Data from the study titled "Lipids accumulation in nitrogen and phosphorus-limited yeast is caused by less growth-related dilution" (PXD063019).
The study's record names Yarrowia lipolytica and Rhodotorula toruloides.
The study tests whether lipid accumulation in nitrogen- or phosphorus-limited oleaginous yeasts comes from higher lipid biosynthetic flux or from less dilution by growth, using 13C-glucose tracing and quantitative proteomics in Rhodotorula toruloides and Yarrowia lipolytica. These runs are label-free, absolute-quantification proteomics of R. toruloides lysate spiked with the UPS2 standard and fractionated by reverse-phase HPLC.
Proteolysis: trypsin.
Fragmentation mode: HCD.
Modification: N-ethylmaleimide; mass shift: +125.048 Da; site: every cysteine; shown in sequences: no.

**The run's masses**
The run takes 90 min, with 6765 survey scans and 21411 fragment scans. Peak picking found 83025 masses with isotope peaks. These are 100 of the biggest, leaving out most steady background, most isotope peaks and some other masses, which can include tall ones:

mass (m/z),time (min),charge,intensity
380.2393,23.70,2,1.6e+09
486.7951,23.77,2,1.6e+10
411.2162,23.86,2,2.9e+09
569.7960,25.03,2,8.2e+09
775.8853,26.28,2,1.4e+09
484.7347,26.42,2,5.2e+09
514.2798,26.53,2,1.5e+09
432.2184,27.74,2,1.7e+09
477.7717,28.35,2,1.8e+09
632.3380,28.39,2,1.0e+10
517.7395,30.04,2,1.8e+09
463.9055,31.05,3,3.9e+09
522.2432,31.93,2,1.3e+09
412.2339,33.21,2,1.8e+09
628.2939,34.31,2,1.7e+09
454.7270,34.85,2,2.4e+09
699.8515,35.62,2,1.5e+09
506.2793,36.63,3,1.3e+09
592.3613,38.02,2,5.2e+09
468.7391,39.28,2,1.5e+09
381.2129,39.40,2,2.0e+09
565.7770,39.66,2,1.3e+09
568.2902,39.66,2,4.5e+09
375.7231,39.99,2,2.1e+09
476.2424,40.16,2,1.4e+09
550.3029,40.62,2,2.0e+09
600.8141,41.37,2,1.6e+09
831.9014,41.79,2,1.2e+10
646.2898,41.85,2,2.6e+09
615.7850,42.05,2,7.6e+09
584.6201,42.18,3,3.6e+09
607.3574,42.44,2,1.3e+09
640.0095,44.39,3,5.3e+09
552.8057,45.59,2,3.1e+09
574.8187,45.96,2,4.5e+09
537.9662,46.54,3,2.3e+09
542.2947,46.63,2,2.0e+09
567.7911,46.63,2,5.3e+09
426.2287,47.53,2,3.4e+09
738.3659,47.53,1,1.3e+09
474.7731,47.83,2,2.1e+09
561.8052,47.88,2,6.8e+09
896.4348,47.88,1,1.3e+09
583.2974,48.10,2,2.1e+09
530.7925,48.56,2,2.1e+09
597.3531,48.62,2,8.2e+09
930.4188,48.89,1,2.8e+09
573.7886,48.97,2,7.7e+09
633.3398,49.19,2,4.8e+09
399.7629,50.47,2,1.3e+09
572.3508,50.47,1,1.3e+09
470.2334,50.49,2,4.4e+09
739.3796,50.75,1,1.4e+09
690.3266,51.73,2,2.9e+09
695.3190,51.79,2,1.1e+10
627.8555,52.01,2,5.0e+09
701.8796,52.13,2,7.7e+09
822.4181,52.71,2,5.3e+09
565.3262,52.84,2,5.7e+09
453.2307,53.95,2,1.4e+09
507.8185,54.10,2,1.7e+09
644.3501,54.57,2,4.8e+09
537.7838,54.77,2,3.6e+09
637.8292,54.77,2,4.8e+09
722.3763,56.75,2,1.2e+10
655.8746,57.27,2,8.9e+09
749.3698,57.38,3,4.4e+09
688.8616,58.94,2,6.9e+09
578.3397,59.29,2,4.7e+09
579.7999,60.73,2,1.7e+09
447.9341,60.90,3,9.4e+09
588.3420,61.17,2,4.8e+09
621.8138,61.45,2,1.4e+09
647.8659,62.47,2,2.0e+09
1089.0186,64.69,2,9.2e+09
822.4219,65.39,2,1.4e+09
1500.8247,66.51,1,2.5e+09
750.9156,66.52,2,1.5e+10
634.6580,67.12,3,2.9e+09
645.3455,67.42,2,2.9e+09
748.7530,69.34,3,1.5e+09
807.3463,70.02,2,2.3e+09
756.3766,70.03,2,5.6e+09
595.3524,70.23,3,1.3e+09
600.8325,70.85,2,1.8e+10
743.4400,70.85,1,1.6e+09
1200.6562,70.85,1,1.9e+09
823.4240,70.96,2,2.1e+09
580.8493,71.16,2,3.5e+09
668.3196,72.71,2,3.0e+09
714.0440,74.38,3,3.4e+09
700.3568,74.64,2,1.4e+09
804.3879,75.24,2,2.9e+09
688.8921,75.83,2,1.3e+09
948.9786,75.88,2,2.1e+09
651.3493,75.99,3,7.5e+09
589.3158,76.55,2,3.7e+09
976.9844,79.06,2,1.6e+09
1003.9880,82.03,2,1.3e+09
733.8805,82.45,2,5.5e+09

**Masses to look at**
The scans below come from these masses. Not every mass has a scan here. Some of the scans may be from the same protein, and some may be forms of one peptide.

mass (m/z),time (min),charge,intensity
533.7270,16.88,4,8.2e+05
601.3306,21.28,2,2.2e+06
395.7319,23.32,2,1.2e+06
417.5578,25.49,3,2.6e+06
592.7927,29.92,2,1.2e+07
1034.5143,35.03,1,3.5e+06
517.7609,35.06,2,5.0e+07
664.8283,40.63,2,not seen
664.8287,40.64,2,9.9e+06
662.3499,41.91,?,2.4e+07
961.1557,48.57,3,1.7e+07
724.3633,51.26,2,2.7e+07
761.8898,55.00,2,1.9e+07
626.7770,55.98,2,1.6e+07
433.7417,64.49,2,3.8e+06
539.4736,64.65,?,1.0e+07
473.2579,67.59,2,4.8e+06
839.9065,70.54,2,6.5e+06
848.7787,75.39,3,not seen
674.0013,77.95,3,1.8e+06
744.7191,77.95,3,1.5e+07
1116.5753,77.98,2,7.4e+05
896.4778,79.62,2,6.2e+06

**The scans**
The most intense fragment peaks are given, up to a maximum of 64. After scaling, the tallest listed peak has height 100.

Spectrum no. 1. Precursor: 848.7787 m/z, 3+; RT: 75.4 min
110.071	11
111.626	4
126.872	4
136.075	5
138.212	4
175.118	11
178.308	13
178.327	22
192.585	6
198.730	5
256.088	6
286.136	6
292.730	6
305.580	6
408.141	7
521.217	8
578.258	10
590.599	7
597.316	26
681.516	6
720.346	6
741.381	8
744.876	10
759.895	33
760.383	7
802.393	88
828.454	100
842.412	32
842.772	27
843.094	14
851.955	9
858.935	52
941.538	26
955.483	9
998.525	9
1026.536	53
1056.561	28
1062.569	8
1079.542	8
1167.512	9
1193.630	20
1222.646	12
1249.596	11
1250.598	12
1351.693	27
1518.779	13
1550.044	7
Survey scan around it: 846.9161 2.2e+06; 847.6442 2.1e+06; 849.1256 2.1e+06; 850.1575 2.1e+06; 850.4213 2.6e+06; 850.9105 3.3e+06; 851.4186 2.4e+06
Peptide: RDWVGIDIAPVEHDIPESQLVR, 0.90
Assignments: y1 +R 175.12; y7 828.45; y8 +I 941.54; y9 +D 1056.56; y10 +H 1193.63; y10++ 597.32; y13 +PVE 1518.78; y13++ 759.90; y15++ +IA 851.96; b7 842.41; b9 +IA 1026.54; b11 +PV 1222.65; b12 +E 1351.69; b13++ +H 744.88; b14++ +D 802.39; b15++ +I 858.94; precursor-H2O+++ 842.77; precursor-NH3+++ 843.09; int GID 286.14; int PVEHD 578.26; imm. H 110.07

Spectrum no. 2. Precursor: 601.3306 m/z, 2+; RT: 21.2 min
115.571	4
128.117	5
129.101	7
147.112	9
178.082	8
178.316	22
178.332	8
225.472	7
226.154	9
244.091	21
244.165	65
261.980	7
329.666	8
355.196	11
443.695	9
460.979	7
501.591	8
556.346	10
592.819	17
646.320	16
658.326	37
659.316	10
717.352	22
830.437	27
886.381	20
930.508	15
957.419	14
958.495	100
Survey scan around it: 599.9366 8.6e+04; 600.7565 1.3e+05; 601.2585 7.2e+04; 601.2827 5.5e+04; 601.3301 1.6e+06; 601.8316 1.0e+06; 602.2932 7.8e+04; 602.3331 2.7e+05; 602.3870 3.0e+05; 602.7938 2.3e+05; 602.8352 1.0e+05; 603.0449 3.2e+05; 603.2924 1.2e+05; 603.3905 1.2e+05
Peptide: RLSSSDAIQPK, 0.90
Assignments: y1 +K 147.11; y2 +P 244.17; y5 +AIQ 556.35; b6 646.32; b7 +A 717.35; b8 +I 830.44; b9 +Q 958.50; y1-H2O 129.10; y2-H2O 226.15; y3-NH3 355.20; precursor-NH3++ 592.82

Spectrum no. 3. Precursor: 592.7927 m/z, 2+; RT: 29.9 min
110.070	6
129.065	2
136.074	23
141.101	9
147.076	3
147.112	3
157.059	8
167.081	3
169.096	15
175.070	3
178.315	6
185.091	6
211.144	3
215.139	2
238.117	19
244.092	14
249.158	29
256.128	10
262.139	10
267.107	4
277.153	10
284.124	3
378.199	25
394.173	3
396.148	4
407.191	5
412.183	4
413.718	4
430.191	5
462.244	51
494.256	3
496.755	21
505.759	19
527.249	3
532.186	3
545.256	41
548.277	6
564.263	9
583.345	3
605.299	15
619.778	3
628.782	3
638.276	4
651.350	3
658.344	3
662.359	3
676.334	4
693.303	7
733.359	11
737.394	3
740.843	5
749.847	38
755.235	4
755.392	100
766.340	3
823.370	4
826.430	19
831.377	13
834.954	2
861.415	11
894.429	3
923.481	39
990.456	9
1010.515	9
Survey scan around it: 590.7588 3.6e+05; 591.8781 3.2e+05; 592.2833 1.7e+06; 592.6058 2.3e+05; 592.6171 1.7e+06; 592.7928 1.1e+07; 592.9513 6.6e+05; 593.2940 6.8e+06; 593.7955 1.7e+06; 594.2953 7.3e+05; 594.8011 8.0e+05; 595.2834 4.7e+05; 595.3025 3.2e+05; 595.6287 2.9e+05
Peptide: SSSPAPLPADDK, 0.99
Assignments: y1 +K 147.11; y2 +D 262.14; y5 +PAD 545.26; y6 +L 658.34; y7 +P 755.39; y7++ 378.20; y8 +A 826.43; y8++ 413.72; y9 +P 923.48; y9++ 462.24; y10 +S 1010.52; y10++ 505.76; b2 +SS 175.07; b5 +SPA 430.19; b6 +P 527.25; y10-H2O++ 496.76; b2-H2O 157.06; b3-H2O 244.09; b5-H2O 412.18; a2 147.08; int PA-CO 141.10; int SP-H2O 167.08; int PA 169.10; int SP 185.09; int PL 211.14; int SPA-H2O 238.12; int SPA 256.13; int PAD 284.12; int PLPAD 494.26

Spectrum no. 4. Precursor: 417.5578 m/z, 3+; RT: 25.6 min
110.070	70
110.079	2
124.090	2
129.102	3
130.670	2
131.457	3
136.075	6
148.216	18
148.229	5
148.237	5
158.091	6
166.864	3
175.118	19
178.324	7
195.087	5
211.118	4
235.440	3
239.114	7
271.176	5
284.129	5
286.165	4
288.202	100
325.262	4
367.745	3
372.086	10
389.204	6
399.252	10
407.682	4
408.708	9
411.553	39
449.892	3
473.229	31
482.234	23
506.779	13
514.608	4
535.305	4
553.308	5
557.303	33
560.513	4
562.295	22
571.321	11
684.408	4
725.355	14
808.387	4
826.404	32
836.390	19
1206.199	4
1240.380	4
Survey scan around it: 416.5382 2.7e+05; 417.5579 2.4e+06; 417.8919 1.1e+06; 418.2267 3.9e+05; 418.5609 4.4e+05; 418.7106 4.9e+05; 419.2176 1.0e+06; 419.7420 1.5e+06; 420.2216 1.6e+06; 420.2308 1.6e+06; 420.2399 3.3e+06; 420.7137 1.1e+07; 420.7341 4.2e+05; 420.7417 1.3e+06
Peptide: HTGDRIPADIR, 0.99
Assignments: y1 +R 175.12; y2 +I 288.20; y5 +PAD 571.32; y5++ 286.17; y6 +I 684.41; y9++ +GDR 506.78; y10++ +T 557.30; b2 +HT 239.11; b7++ 389.20; b9++ +AD 482.23; y1-NH3 158.09; y2-NH3 271.18; y5-H2O 553.31; b9-H2O++ 473.23; a2 211.12; precursor-H2O+++ 411.55; imm. H 110.07

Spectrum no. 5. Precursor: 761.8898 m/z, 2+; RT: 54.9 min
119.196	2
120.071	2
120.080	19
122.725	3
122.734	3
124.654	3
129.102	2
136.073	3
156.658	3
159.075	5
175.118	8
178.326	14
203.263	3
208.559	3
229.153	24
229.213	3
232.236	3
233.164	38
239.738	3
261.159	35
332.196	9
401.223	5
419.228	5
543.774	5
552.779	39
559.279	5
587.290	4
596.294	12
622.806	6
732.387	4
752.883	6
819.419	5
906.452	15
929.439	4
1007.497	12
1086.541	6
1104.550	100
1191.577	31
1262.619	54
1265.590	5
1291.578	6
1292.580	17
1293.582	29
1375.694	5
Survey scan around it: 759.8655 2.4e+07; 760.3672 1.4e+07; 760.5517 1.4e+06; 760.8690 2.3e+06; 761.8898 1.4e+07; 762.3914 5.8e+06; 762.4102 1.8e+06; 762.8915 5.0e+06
Peptide: FLASPTSSESVLER, 0.99
Assignments: y1 +R 175.12; y6 732.39; y7 +S 819.42; y8 +S 906.45; y9 +T 1007.50; y10 +P 1104.55; y10++ 552.78; y11 +S 1191.58; y11++ 596.29; y12 +A 1262.62; y13 +L 1375.69; b2 +FL 261.16; b3 +A 332.20; b4 +S 419.23; y10-H2O 1086.54; y10-H2O++ 543.77; y11-H2O++ 587.29; y12-H2O++ 622.81; a2 233.16; precursor-H2O++ 752.88; int AS 159.08; imm. F 120.08

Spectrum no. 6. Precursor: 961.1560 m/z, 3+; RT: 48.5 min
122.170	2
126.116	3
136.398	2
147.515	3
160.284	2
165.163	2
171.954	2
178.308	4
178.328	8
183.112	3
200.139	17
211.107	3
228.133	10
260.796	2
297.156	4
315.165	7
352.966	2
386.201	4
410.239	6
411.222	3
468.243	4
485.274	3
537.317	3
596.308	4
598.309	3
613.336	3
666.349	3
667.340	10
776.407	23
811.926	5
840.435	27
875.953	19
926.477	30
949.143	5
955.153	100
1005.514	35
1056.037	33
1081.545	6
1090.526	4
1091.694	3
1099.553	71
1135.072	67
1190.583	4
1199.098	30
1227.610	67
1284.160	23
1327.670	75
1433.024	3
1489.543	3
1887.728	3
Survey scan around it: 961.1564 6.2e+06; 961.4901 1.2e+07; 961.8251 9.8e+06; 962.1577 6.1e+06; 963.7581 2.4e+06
Peptide: no confident match

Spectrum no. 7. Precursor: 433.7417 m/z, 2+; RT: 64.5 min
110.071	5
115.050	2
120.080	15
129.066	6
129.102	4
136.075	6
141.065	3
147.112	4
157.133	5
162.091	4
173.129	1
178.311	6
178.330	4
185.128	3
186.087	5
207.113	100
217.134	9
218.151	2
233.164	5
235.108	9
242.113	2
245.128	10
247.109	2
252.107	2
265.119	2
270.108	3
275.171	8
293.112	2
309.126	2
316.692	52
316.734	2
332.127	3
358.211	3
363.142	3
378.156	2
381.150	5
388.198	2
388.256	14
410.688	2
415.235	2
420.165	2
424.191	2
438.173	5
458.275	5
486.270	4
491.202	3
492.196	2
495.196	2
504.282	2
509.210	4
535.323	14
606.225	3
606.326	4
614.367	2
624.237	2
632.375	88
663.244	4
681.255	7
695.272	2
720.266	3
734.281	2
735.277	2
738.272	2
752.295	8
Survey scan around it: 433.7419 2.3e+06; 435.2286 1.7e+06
Peptide: SFPFLGAK, 0.99
Assignments: y1 +K 147.11; y2 +A 218.15; y3 +G 275.17; y4 +L 388.26; y5 +F 535.32; y6 +P 632.38; y6++ 316.69; b2 +SF 235.11; y1-H2O 129.10; a2 207.11; int GA 129.07; int FP-CO 217.13; int FP 245.13; int PFL 358.21; int PFLG 415.24; int PFLGA 486.27; imm. F 120.08

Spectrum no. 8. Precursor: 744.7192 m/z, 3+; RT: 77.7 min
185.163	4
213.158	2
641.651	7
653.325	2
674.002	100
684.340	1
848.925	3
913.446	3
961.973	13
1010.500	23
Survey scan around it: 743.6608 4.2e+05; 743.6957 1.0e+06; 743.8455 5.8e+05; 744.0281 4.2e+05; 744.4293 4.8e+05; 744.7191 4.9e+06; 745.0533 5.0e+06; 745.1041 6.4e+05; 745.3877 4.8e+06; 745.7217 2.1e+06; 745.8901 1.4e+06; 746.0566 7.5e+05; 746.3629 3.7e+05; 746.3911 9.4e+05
Peptide: IVPPEGWRPTFAIDTETFR, 0.90
Assignments: y5 653.33; y14++ 848.93; y15++ +E 913.45; y16++ +P 961.97; y16+++ 641.65; y17++ +P 1010.50; y17+++ 674.00; b2 +IV 213.16; a2 185.16

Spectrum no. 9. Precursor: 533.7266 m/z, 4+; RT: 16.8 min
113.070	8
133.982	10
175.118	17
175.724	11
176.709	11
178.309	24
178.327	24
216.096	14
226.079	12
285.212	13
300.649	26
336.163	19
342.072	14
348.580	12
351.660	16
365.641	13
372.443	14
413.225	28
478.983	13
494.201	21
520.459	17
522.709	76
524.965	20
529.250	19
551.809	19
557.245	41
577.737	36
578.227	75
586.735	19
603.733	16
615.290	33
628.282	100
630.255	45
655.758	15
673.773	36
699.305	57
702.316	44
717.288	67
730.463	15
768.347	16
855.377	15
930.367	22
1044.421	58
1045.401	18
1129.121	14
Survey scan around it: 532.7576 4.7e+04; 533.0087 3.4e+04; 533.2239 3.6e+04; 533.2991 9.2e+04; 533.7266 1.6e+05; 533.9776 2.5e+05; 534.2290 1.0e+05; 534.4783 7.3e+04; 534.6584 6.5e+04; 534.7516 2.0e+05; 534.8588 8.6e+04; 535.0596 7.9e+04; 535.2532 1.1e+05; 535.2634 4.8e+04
Peptide: AAHGGYAASSSQGGCSSDTHR, 0.99
Assignments: y1 +R 175.12; y3 +TH 413.23; y5 +SD 615.29; y6 +S 702.32; y6++ 351.66; y7 +C 930.37; y8++ +G 494.20; y9 +G 1044.42; y9++ 522.71; y10++ +Q 586.74; y11++ +S 630.26; y12++ +S 673.77; y13++ +S 717.29; b6 557.25; b7 +A 628.28; y10-H2O++ 577.74; y10-NH3++ 578.23; b9-H2O 768.35; b10-H2O 855.38; a6 529.25; int SQ 216.10

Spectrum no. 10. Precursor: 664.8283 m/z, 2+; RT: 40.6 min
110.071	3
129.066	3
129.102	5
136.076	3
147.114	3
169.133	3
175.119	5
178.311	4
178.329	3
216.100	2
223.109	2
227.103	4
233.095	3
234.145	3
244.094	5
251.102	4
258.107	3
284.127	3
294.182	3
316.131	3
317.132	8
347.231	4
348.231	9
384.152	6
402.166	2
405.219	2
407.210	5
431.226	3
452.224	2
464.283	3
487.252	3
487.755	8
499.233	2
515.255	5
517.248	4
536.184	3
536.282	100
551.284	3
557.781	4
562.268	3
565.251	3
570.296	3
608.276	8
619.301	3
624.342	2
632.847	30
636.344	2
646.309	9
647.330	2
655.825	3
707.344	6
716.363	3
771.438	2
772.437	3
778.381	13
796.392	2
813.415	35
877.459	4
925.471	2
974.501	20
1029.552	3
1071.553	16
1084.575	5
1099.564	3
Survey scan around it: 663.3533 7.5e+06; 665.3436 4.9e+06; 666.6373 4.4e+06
Peptide: AGEPPVAVSMNEK, 0.99
Assignments: y1 +K 147.11; y5 608.28; y6 +V 707.34; y7 +A 778.38; y8 +V 877.46; y9 +P 974.50; y9++ 487.76; y10 +P 1071.55; y10++ 536.28; b2 +AG 129.07; b3 +E 258.11; b5 +PP 452.22; b6 +V 551.28; y1-H2O 129.10; precursor-H2O++ 655.83; int NE-CO 216.10; int EP 227.10; int NE 244.09; int GEP 284.13; int PPV 294.18

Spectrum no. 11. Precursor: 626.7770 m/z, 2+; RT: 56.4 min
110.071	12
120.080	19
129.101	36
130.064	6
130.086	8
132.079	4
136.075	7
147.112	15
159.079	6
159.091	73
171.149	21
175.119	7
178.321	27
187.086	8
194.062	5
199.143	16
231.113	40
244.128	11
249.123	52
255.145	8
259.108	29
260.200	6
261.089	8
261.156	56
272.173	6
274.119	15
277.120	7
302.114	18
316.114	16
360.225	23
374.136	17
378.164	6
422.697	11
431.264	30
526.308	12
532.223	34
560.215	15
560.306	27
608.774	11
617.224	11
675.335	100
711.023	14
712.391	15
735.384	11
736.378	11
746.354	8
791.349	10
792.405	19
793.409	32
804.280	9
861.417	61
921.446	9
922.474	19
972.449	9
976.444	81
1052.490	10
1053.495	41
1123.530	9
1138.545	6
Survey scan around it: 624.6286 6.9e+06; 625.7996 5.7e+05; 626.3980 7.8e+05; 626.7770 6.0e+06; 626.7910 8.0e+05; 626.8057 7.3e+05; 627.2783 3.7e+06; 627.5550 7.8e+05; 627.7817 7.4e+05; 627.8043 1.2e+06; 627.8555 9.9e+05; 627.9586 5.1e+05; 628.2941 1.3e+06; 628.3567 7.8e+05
Peptide: EFDWDEAVNK, 0.99
Assignments: y1 +K 147.11; y2 +N 261.16; y3 +V 360.23; y4 +A 431.26; y5 +E 560.31; y6 +D 675.34; y7 +W 861.42; y8 +D 976.44; b2 +EF 277.12; y1-H2O 129.10; y1-NH3 130.09; y2-NH3 244.13; y7-NH3++ 422.70; b2-H2O 259.11; b3-H2O 374.14; b4-H2O 560.22; b6-H2O 804.28; a2 249.12; int DW-CO 274.12; int DW 302.11; int DEA 316.11; imm. F 120.08; imm. W 159.09

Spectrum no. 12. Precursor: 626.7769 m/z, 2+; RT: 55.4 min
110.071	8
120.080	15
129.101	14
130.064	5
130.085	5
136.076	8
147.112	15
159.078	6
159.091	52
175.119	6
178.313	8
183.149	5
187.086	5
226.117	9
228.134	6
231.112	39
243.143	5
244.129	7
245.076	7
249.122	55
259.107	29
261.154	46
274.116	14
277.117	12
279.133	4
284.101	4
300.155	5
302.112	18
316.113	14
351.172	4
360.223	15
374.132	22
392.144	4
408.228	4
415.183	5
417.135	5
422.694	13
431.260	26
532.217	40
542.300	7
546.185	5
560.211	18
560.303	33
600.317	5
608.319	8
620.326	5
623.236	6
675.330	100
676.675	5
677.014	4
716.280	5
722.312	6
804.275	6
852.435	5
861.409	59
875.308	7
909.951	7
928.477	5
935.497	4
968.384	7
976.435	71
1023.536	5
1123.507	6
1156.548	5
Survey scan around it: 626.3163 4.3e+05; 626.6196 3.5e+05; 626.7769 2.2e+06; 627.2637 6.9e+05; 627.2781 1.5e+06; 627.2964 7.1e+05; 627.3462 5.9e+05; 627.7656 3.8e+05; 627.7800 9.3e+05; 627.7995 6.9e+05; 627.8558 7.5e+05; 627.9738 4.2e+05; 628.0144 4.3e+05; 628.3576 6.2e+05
The same precursor as scan 11. Recurring here: that scan's y1, y2, y3, y4, y5, y6, y7 and y8.
Peptide: EFDWDEAVNK, 0.99
Assignments: y1 +K 147.11; y2 +N 261.15; y3 +V 360.22; y4 +A 431.26; y5 +E 560.30; y6 +D 675.33; y7 +W 861.41; y8 +D 976.44; y9 +F 1123.51; b2 +EF 277.12; b3 +D 392.14; y1-H2O 129.10; y1-NH3 130.09; y2-H2O 243.14; y2-NH3 244.13; y7-NH3++ 422.69; b2-H2O 259.11; b3-H2O 374.13; b4-H2O 560.21; b6-H2O 804.28; a2 249.12; int DE 245.08; int DW-CO 274.12; int EAV 300.16; int DW 302.11; int DEA 316.11; int DEAV 415.18; int DWDE 546.19; imm. F 120.08; imm. W 159.09

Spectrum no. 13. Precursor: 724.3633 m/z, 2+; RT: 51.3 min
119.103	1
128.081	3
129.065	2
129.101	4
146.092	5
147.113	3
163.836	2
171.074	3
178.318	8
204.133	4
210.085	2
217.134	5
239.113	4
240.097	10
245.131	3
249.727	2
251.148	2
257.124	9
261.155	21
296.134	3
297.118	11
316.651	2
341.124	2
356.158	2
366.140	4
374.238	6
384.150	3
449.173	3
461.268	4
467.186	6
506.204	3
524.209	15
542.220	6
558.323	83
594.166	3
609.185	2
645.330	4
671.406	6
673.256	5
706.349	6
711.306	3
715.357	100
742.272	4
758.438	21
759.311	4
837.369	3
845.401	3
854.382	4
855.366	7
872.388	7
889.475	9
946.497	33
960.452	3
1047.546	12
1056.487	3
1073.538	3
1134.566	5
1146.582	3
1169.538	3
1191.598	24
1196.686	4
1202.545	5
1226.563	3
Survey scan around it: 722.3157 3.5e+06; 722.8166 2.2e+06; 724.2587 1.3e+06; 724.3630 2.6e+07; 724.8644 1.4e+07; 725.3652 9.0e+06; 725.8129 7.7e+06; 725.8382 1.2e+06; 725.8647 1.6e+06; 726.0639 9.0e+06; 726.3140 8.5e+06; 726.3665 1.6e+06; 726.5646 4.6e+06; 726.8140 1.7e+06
Peptide: QQGSTGMSIPSIGGK, 0.99
Assignments: y1 +K 147.11; y2 +G 204.13; y3 +G 261.16; y4 +I 374.24; y5 +S 461.27; y6 +P 558.32; y7 +I 671.41; y8 +S 758.44; y9 +M 889.48; y10 +G 946.50; y11 +T 1047.55; y13 +GS 1191.60; b2 +QQ 257.12; y1-H2O 129.10; b2-H2O 239.11; b2-NH3 240.10; b3-H2O 296.13; b3-NH3 297.12; b4-NH3 384.15; b6-NH3 542.22; b7-NH3 673.26; b8-H2O 759.31; b9-H2O 872.39; precursor-H2O++ 715.36

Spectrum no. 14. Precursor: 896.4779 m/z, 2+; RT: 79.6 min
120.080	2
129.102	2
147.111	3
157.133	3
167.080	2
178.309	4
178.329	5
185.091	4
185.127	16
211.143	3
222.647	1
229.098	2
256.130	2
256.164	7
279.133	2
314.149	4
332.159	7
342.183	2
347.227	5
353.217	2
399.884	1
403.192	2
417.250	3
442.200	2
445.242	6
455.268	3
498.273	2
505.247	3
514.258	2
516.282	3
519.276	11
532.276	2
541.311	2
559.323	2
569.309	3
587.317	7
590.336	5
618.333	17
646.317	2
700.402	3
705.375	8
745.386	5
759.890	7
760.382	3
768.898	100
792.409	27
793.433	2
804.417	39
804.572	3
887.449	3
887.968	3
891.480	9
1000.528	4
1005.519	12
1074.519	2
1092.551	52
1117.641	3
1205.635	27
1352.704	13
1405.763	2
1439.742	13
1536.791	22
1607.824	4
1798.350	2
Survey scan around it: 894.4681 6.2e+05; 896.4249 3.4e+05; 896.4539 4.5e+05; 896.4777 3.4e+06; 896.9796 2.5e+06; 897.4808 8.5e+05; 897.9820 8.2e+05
Peptide: IAAPSFLSNVSSVGDSLK, 0.99
Assignments: y1 +K 147.11; y3 +SL 347.23; y5 +GD 519.28; y7 +SV 705.38; y8 +S 792.41; y9 +V 891.48; y10 +N 1005.52; y11 +S 1092.55; y12 +L 1205.64; y13 +F 1352.70; y14 +S 1439.74; y15 +P 1536.79; y15++ 768.90; y16 +A 1607.82; y16++ 804.42; b2 +IA 185.13; b3 +A 256.16; b4 +P 353.22; b6 +SF 587.32; b7 +L 700.40; y1-H2O 129.10; y15-H2O++ 759.89; y15-NH3++ 760.38; b6-H2O 569.31; a2 157.13; a6 559.32; precursor-NH3++ 887.97; int PS-H2O 167.08; int PS 185.09; int APS 256.13; int PSF-H2O 314.15; int PSF 332.16; int PSFL 445.24; int PSFLS 532.28; int PSFLSN 646.32; imm. F 120.08

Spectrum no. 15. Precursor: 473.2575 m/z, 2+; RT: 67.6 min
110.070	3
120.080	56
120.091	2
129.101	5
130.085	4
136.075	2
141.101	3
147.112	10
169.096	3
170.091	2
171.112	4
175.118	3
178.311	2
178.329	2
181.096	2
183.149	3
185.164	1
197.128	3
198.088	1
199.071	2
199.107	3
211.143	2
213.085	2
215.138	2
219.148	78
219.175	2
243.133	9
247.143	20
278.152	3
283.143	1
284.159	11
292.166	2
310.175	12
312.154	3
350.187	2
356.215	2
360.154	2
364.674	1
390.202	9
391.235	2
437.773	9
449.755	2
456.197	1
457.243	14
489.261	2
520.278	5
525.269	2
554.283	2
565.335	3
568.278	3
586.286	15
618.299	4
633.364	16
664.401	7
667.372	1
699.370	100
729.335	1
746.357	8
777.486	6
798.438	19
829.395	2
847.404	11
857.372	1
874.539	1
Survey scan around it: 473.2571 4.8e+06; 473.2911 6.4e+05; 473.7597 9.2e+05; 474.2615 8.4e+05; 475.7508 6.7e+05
Peptide: FVIEFYK, 0.98
Assignments: y1 +K 147.11; y2 +Y 310.18; y3 +F 457.24; y4 +E 586.29; y5 +I 699.37; y5++ 350.19; y6 +V 798.44; b2 +FV 247.14; y1-H2O 129.10; y1-NH3 130.09; y2-H2O 292.17; y4-H2O 568.28; a2 219.15; int IE-CO 215.14; int IE 243.13; int IEF 390.20; imm. F 120.08; imm. Y 136.08

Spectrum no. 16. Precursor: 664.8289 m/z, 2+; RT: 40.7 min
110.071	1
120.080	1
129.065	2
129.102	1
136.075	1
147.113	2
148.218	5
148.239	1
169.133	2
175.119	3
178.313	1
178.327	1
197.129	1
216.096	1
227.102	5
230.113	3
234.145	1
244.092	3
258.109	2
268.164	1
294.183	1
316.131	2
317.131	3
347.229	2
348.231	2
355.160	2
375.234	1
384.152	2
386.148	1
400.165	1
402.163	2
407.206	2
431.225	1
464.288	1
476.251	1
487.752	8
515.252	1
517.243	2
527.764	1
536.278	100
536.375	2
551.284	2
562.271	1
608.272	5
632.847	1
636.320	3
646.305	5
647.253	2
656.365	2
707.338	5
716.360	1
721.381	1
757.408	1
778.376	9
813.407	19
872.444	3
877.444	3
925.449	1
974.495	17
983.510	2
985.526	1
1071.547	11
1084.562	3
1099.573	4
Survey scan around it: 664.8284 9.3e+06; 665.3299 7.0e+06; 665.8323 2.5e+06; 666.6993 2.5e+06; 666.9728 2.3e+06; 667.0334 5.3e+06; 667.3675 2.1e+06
Same precursor as scan 10 and at about the same time. Recurring here: scan 10's y5, y6, y7, y8, y9, y9++, y10 and y10++.
Peptide: AGEPPVAVSMNEK, 0.99
Assignments: y1 +K 147.11; y5 608.27; y6 +V 707.34; y7 +A 778.38; y8 +V 877.44; y9 +P 974.50; y9++ 487.75; y10 +P 1071.55; y10++ 536.28; b2 +AG 129.07; b3 +E 258.11; b4 +P 355.16; b6 +PV 551.28; b8 +AV 721.38; y1-H2O 129.10; y10-NH3++ 527.76; a3 230.11; int PV-CO 169.13; int PV 197.13; int NE-CO 216.10; int EP 227.10; int NE 244.09; int PVA 268.16; int PPV 294.18; int PPVAV 464.29

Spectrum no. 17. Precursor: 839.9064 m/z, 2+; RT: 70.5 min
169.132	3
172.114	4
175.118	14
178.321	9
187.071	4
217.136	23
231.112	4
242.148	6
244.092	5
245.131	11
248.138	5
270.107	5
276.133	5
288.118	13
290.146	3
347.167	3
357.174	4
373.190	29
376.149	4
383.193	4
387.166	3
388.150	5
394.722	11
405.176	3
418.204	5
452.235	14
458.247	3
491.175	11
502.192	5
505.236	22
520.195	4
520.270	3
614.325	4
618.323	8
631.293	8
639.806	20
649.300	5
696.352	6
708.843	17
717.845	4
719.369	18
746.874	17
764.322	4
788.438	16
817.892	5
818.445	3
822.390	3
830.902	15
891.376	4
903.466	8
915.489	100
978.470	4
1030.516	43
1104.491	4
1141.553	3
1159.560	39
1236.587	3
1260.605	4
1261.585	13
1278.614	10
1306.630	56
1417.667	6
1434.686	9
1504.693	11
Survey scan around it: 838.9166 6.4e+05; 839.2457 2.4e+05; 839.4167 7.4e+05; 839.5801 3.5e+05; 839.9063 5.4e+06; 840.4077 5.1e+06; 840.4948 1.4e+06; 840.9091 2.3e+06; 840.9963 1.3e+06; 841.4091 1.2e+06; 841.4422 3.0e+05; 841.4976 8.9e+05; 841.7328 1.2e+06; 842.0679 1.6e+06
Peptide: MLQFEDPVTISAGDR, 0.99
Assignments: y1 +R 175.12; y2 +D 290.15; y3 +G 347.17; y4 +A 418.20; y5 +S 505.24; y6 +I 618.32; y7 +T 719.37; y8 +V 818.45; y9 +P 915.49; y9++ 458.25; y10 +D 1030.52; y11 +E 1159.56; y12 +F 1306.63; y13 +Q 1434.69; y13++ 717.85; b2 +ML 245.13; b3 +Q 373.19; b5 +FE 649.30; b6 +D 764.32; b14 1504.69; y11-H2O 1141.55; y13-NH3 1417.67; y13-H2O++ 708.84; b5-H2O 631.29; a2 217.14; precursor-H2O++ 830.90; int LQ 242.15; int AGD 244.09; int QF-CO 248.14; int QF 276.13; int QFE-H2O 387.17; int QFE 405.18

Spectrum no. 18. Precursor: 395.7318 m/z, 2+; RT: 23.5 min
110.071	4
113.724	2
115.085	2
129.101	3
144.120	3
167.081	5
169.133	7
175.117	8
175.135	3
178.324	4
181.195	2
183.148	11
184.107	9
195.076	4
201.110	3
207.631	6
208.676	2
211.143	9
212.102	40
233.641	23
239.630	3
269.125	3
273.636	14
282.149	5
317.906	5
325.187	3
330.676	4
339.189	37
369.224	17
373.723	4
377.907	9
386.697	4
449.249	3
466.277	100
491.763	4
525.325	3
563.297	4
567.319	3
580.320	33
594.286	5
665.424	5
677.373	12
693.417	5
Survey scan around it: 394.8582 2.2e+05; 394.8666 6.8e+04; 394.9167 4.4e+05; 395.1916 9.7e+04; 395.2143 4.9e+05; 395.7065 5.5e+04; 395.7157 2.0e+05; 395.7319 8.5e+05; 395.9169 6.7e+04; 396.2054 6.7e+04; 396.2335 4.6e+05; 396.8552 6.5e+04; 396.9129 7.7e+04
Peptide: LPNPPPR, 0.99
Assignments: y1 +R 175.12; y3 +PP 369.22; y4 +P 466.28; y4++ 233.64; y5 +N 580.32; y6 +P 677.37; y6++ 339.19; b2 +LP 211.14; b3 +N 325.19; y4-NH3 449.25; y5-NH3 563.30; y5-NH3++ 282.15; y6-NH3++ 330.68; a2 183.15; int PN-CO 184.11; int PN 212.10

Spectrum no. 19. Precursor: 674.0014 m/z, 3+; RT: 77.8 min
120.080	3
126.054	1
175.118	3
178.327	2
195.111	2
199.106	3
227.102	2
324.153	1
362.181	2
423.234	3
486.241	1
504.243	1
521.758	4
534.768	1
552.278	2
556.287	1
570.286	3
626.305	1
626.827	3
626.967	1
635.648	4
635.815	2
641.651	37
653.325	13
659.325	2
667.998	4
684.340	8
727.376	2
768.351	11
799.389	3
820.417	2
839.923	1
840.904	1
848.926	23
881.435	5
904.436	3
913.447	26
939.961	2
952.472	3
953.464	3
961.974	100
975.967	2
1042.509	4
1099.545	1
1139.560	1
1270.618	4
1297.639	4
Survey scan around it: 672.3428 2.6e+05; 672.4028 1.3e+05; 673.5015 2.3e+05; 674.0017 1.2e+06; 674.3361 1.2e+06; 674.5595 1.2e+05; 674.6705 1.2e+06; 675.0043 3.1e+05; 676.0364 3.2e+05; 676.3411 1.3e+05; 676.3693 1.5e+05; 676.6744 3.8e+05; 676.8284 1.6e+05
Compared with scan 8, this peptide measures about 212.15 Da lighter. The two peak together, so the shorter may have broken off the longer in the ion source. Recurring here: that scan's y5, y14++, y15++, y16++ and y16+++.
Peptide: PPEGWRPTFAIDTETFR, 0.99
Assignments: y1 +R 175.12; y3 +TF 423.23; y4 +E 552.28; y5 +T 653.33; y6 +D 768.35; y7 +I 881.44; y8 +A 952.47; y9 +F 1099.55; y11 +PT 1297.64; y12++ +R 727.38; y14++ +GW 848.93; y15++ +E 913.45; y16++ +P 961.97; y16+++ 641.65; b2 +PP 195.11; b3 +E 324.15; b6++ +GWR 362.18; b7 +P 820.42; b9++ +TF 534.77; b10 +A 1139.56; b10++ 570.29; b11++ +I 626.83; b12++ +D 684.34; b14++ +TE 799.39; y14-H2O++ 839.92; y16-NH3++ 953.46; b8-NH3 904.44; b15-H2O++ 840.90; precursor-H2O+++ 668.00; int PT 199.11; int PE 227.10; int PEGWR 626.31; imm. F 120.08

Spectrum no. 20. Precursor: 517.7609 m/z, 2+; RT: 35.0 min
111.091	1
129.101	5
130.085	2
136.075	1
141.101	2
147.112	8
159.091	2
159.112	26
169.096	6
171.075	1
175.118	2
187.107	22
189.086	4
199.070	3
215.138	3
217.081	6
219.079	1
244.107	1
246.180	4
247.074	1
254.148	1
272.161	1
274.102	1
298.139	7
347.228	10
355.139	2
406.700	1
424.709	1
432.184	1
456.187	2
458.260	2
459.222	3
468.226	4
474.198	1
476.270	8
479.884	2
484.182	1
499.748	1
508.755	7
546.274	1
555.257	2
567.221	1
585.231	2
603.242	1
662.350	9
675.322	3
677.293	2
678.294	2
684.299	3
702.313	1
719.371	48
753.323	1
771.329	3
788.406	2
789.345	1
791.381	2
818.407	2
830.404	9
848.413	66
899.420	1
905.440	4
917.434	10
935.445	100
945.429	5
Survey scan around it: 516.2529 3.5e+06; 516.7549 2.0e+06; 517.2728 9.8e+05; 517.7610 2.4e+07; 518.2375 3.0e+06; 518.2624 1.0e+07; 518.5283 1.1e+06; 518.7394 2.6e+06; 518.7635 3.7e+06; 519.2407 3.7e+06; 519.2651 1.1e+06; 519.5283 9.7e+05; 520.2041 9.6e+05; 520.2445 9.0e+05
Peptide: VSEGWETVK, 0.99
Assignments: y1 +K 147.11; y2 +V 246.18; y3 +T 347.23; y4 +E 476.27; y5 +W 662.35; y6 +G 719.37; y7 +E 848.41; y7++ 424.71; y8 +S 935.45; y8++ 468.23; b2 +VS 187.11; b7 789.35; y1-H2O 129.10; y1-NH3 130.09; y4-H2O 458.26; y7-H2O 830.40; y8-H2O 917.43; y8-H2O++ 459.22; b2-H2O 169.10; b3-H2O 298.14; b7-H2O 771.33; a2 159.11; precursor-H2O++ 508.76; int SE-CO 189.09; int SE-H2O 199.07; int SE 217.08; int GW 244.11; int SEG 274.10; int GWET 474.20; imm. W 159.09

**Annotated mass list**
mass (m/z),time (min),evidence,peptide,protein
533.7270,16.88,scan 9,AAHGGYAASSSQGGCSSDTHR,Uncharacterized protein (A0A0K3CJ72)
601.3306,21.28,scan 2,RLSSSDAIQPK,Uncharacterized protein (A0A0K3CJ72)
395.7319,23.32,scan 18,LPNPPPR,[histone H3]-trimethyl-L-lysine(4) demethylase (A0A0K3CE53)
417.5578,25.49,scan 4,HTGDRIPADIR,Calcium-transporting ATPase (A0A0K3C9U8)
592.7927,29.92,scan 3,SSSPAPLPADDK,Calcium-transporting ATPase (A0A0K3C9U8)
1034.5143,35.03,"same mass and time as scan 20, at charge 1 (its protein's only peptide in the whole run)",VSEGWETVK,SCP2 domain-containing protein (A0A2S9ZXK4) (rests on one peptide)
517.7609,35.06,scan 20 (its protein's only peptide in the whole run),VSEGWETVK,SCP2 domain-containing protein (A0A2S9ZXK4) (rests on one peptide)
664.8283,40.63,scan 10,AGEPPVAVSMNEK,BY PROTMAP: gi|342319468|gb|EGU11416.1| Anaphase promoting complex subunit 1 [Rhodotorula glutinis ATCC 204091] (A0A0K3CPK3)
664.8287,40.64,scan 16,AGEPPVAVSMNEK,BY PROTMAP: gi|342319468|gb|EGU11416.1| Anaphase promoting complex subunit 1 [Rhodotorula glutinis ATCC 204091] (A0A0K3CPK3)
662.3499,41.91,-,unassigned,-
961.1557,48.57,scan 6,unassigned,-
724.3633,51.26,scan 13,QQGSTGMSIPSIGGK,[histone H3]-trimethyl-L-lysine(4) demethylase (A0A0K3CE53)
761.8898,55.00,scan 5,FLASPTSSESVLER,RNA binding protein (A0A2T0AGK1)
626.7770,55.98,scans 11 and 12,EFDWDEAVNK,RNA binding protein (A0A2T0AGK1)
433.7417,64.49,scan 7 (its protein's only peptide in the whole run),SFPFLGAK,Pyridoxamine 5'-phosphate oxidase Alr4036 family FMN-binding domain-containing protein (A0A2T0A577) (rests on one peptide)
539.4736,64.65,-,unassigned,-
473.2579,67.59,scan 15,FVIEFYK,BY PROTMAP: gi|342319468|gb|EGU11416.1| Anaphase promoting complex subunit 1 [Rhodotorula glutinis ATCC 204091] (A0A0K3CPK3)
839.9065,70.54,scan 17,MLQFEDPVTISAGDR,BY PROTMAP: gi|342319468|gb|EGU11416.1| Anaphase promoting complex subunit 1 [Rhodotorula glutinis ATCC 204091] (A0A0K3CPK3)
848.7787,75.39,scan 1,RDWVGIDIAPVEHDIPESQLVR,Uncharacterized protein (A0A0K3CJ72)
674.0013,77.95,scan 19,PPEGWRPTFAIDTETFR,[histone H3]-trimethyl-L-lysine(4) demethylase (A0A0K3CE53)
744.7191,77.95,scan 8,IVPPEGWRPTFAIDTETFR,[histone H3]-trimethyl-L-lysine(4) demethylase (A0A0K3CE53)
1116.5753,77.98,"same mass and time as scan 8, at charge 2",IVPPEGWRPTFAIDTETFR,[histone H3]-trimethyl-L-lysine(4) demethylase (A0A0K3CE53)
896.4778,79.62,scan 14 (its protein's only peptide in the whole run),IAAPSFLSNVSSVGDSLK,acetylornithine transaminase (A0A2T0A927) (rests on one peptide)

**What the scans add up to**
- Scans 1, 2 and 9: 3 peptides of Uncharacterized protein (FGENESH: predicted gene_9.200, A0A0K3CJ72). These scans cover residues 196-216, 260-281 and 610-620 of its 862 residues.
- Scans 3 and 4: 2 peptides of Calcium-transporting ATPase (FGENESH: predicted gene_2.457, A0A0K3C9U8). These scans cover residues 32-43 and 269-279 of its 1014 residues.
- Scans 5, 11 and 12: 2 peptides of RNA binding protein (AAT19DRAFT_12557, A0A2T0AGK1). These scans cover residues 505-518 and 697-706 of its 1041 residues.
- Scans 8, 13, 18 and 19: 4 peptides of [histone H3]-trimethyl-L-lysine(4) demethylase (FGENESH: predicted gene_7.265, A0A0K3CE53). These scans cover residues 149-155, 198-216 and 247-261 of its 1045 residues.
- Scans 10, 15, 16 and 17: 3 peptides of BY PROTMAP: gi|342319468|gb|EGU11416.1| Anaphase promoting complex subunit 1 [Rhodotorula glutinis ATCC 204091] (FGENESH: predicted gene_13.71, A0A0K3CPK3). These scans cover residues 455-467, 1165-1179 and 1955-1961 of its 2117 residues.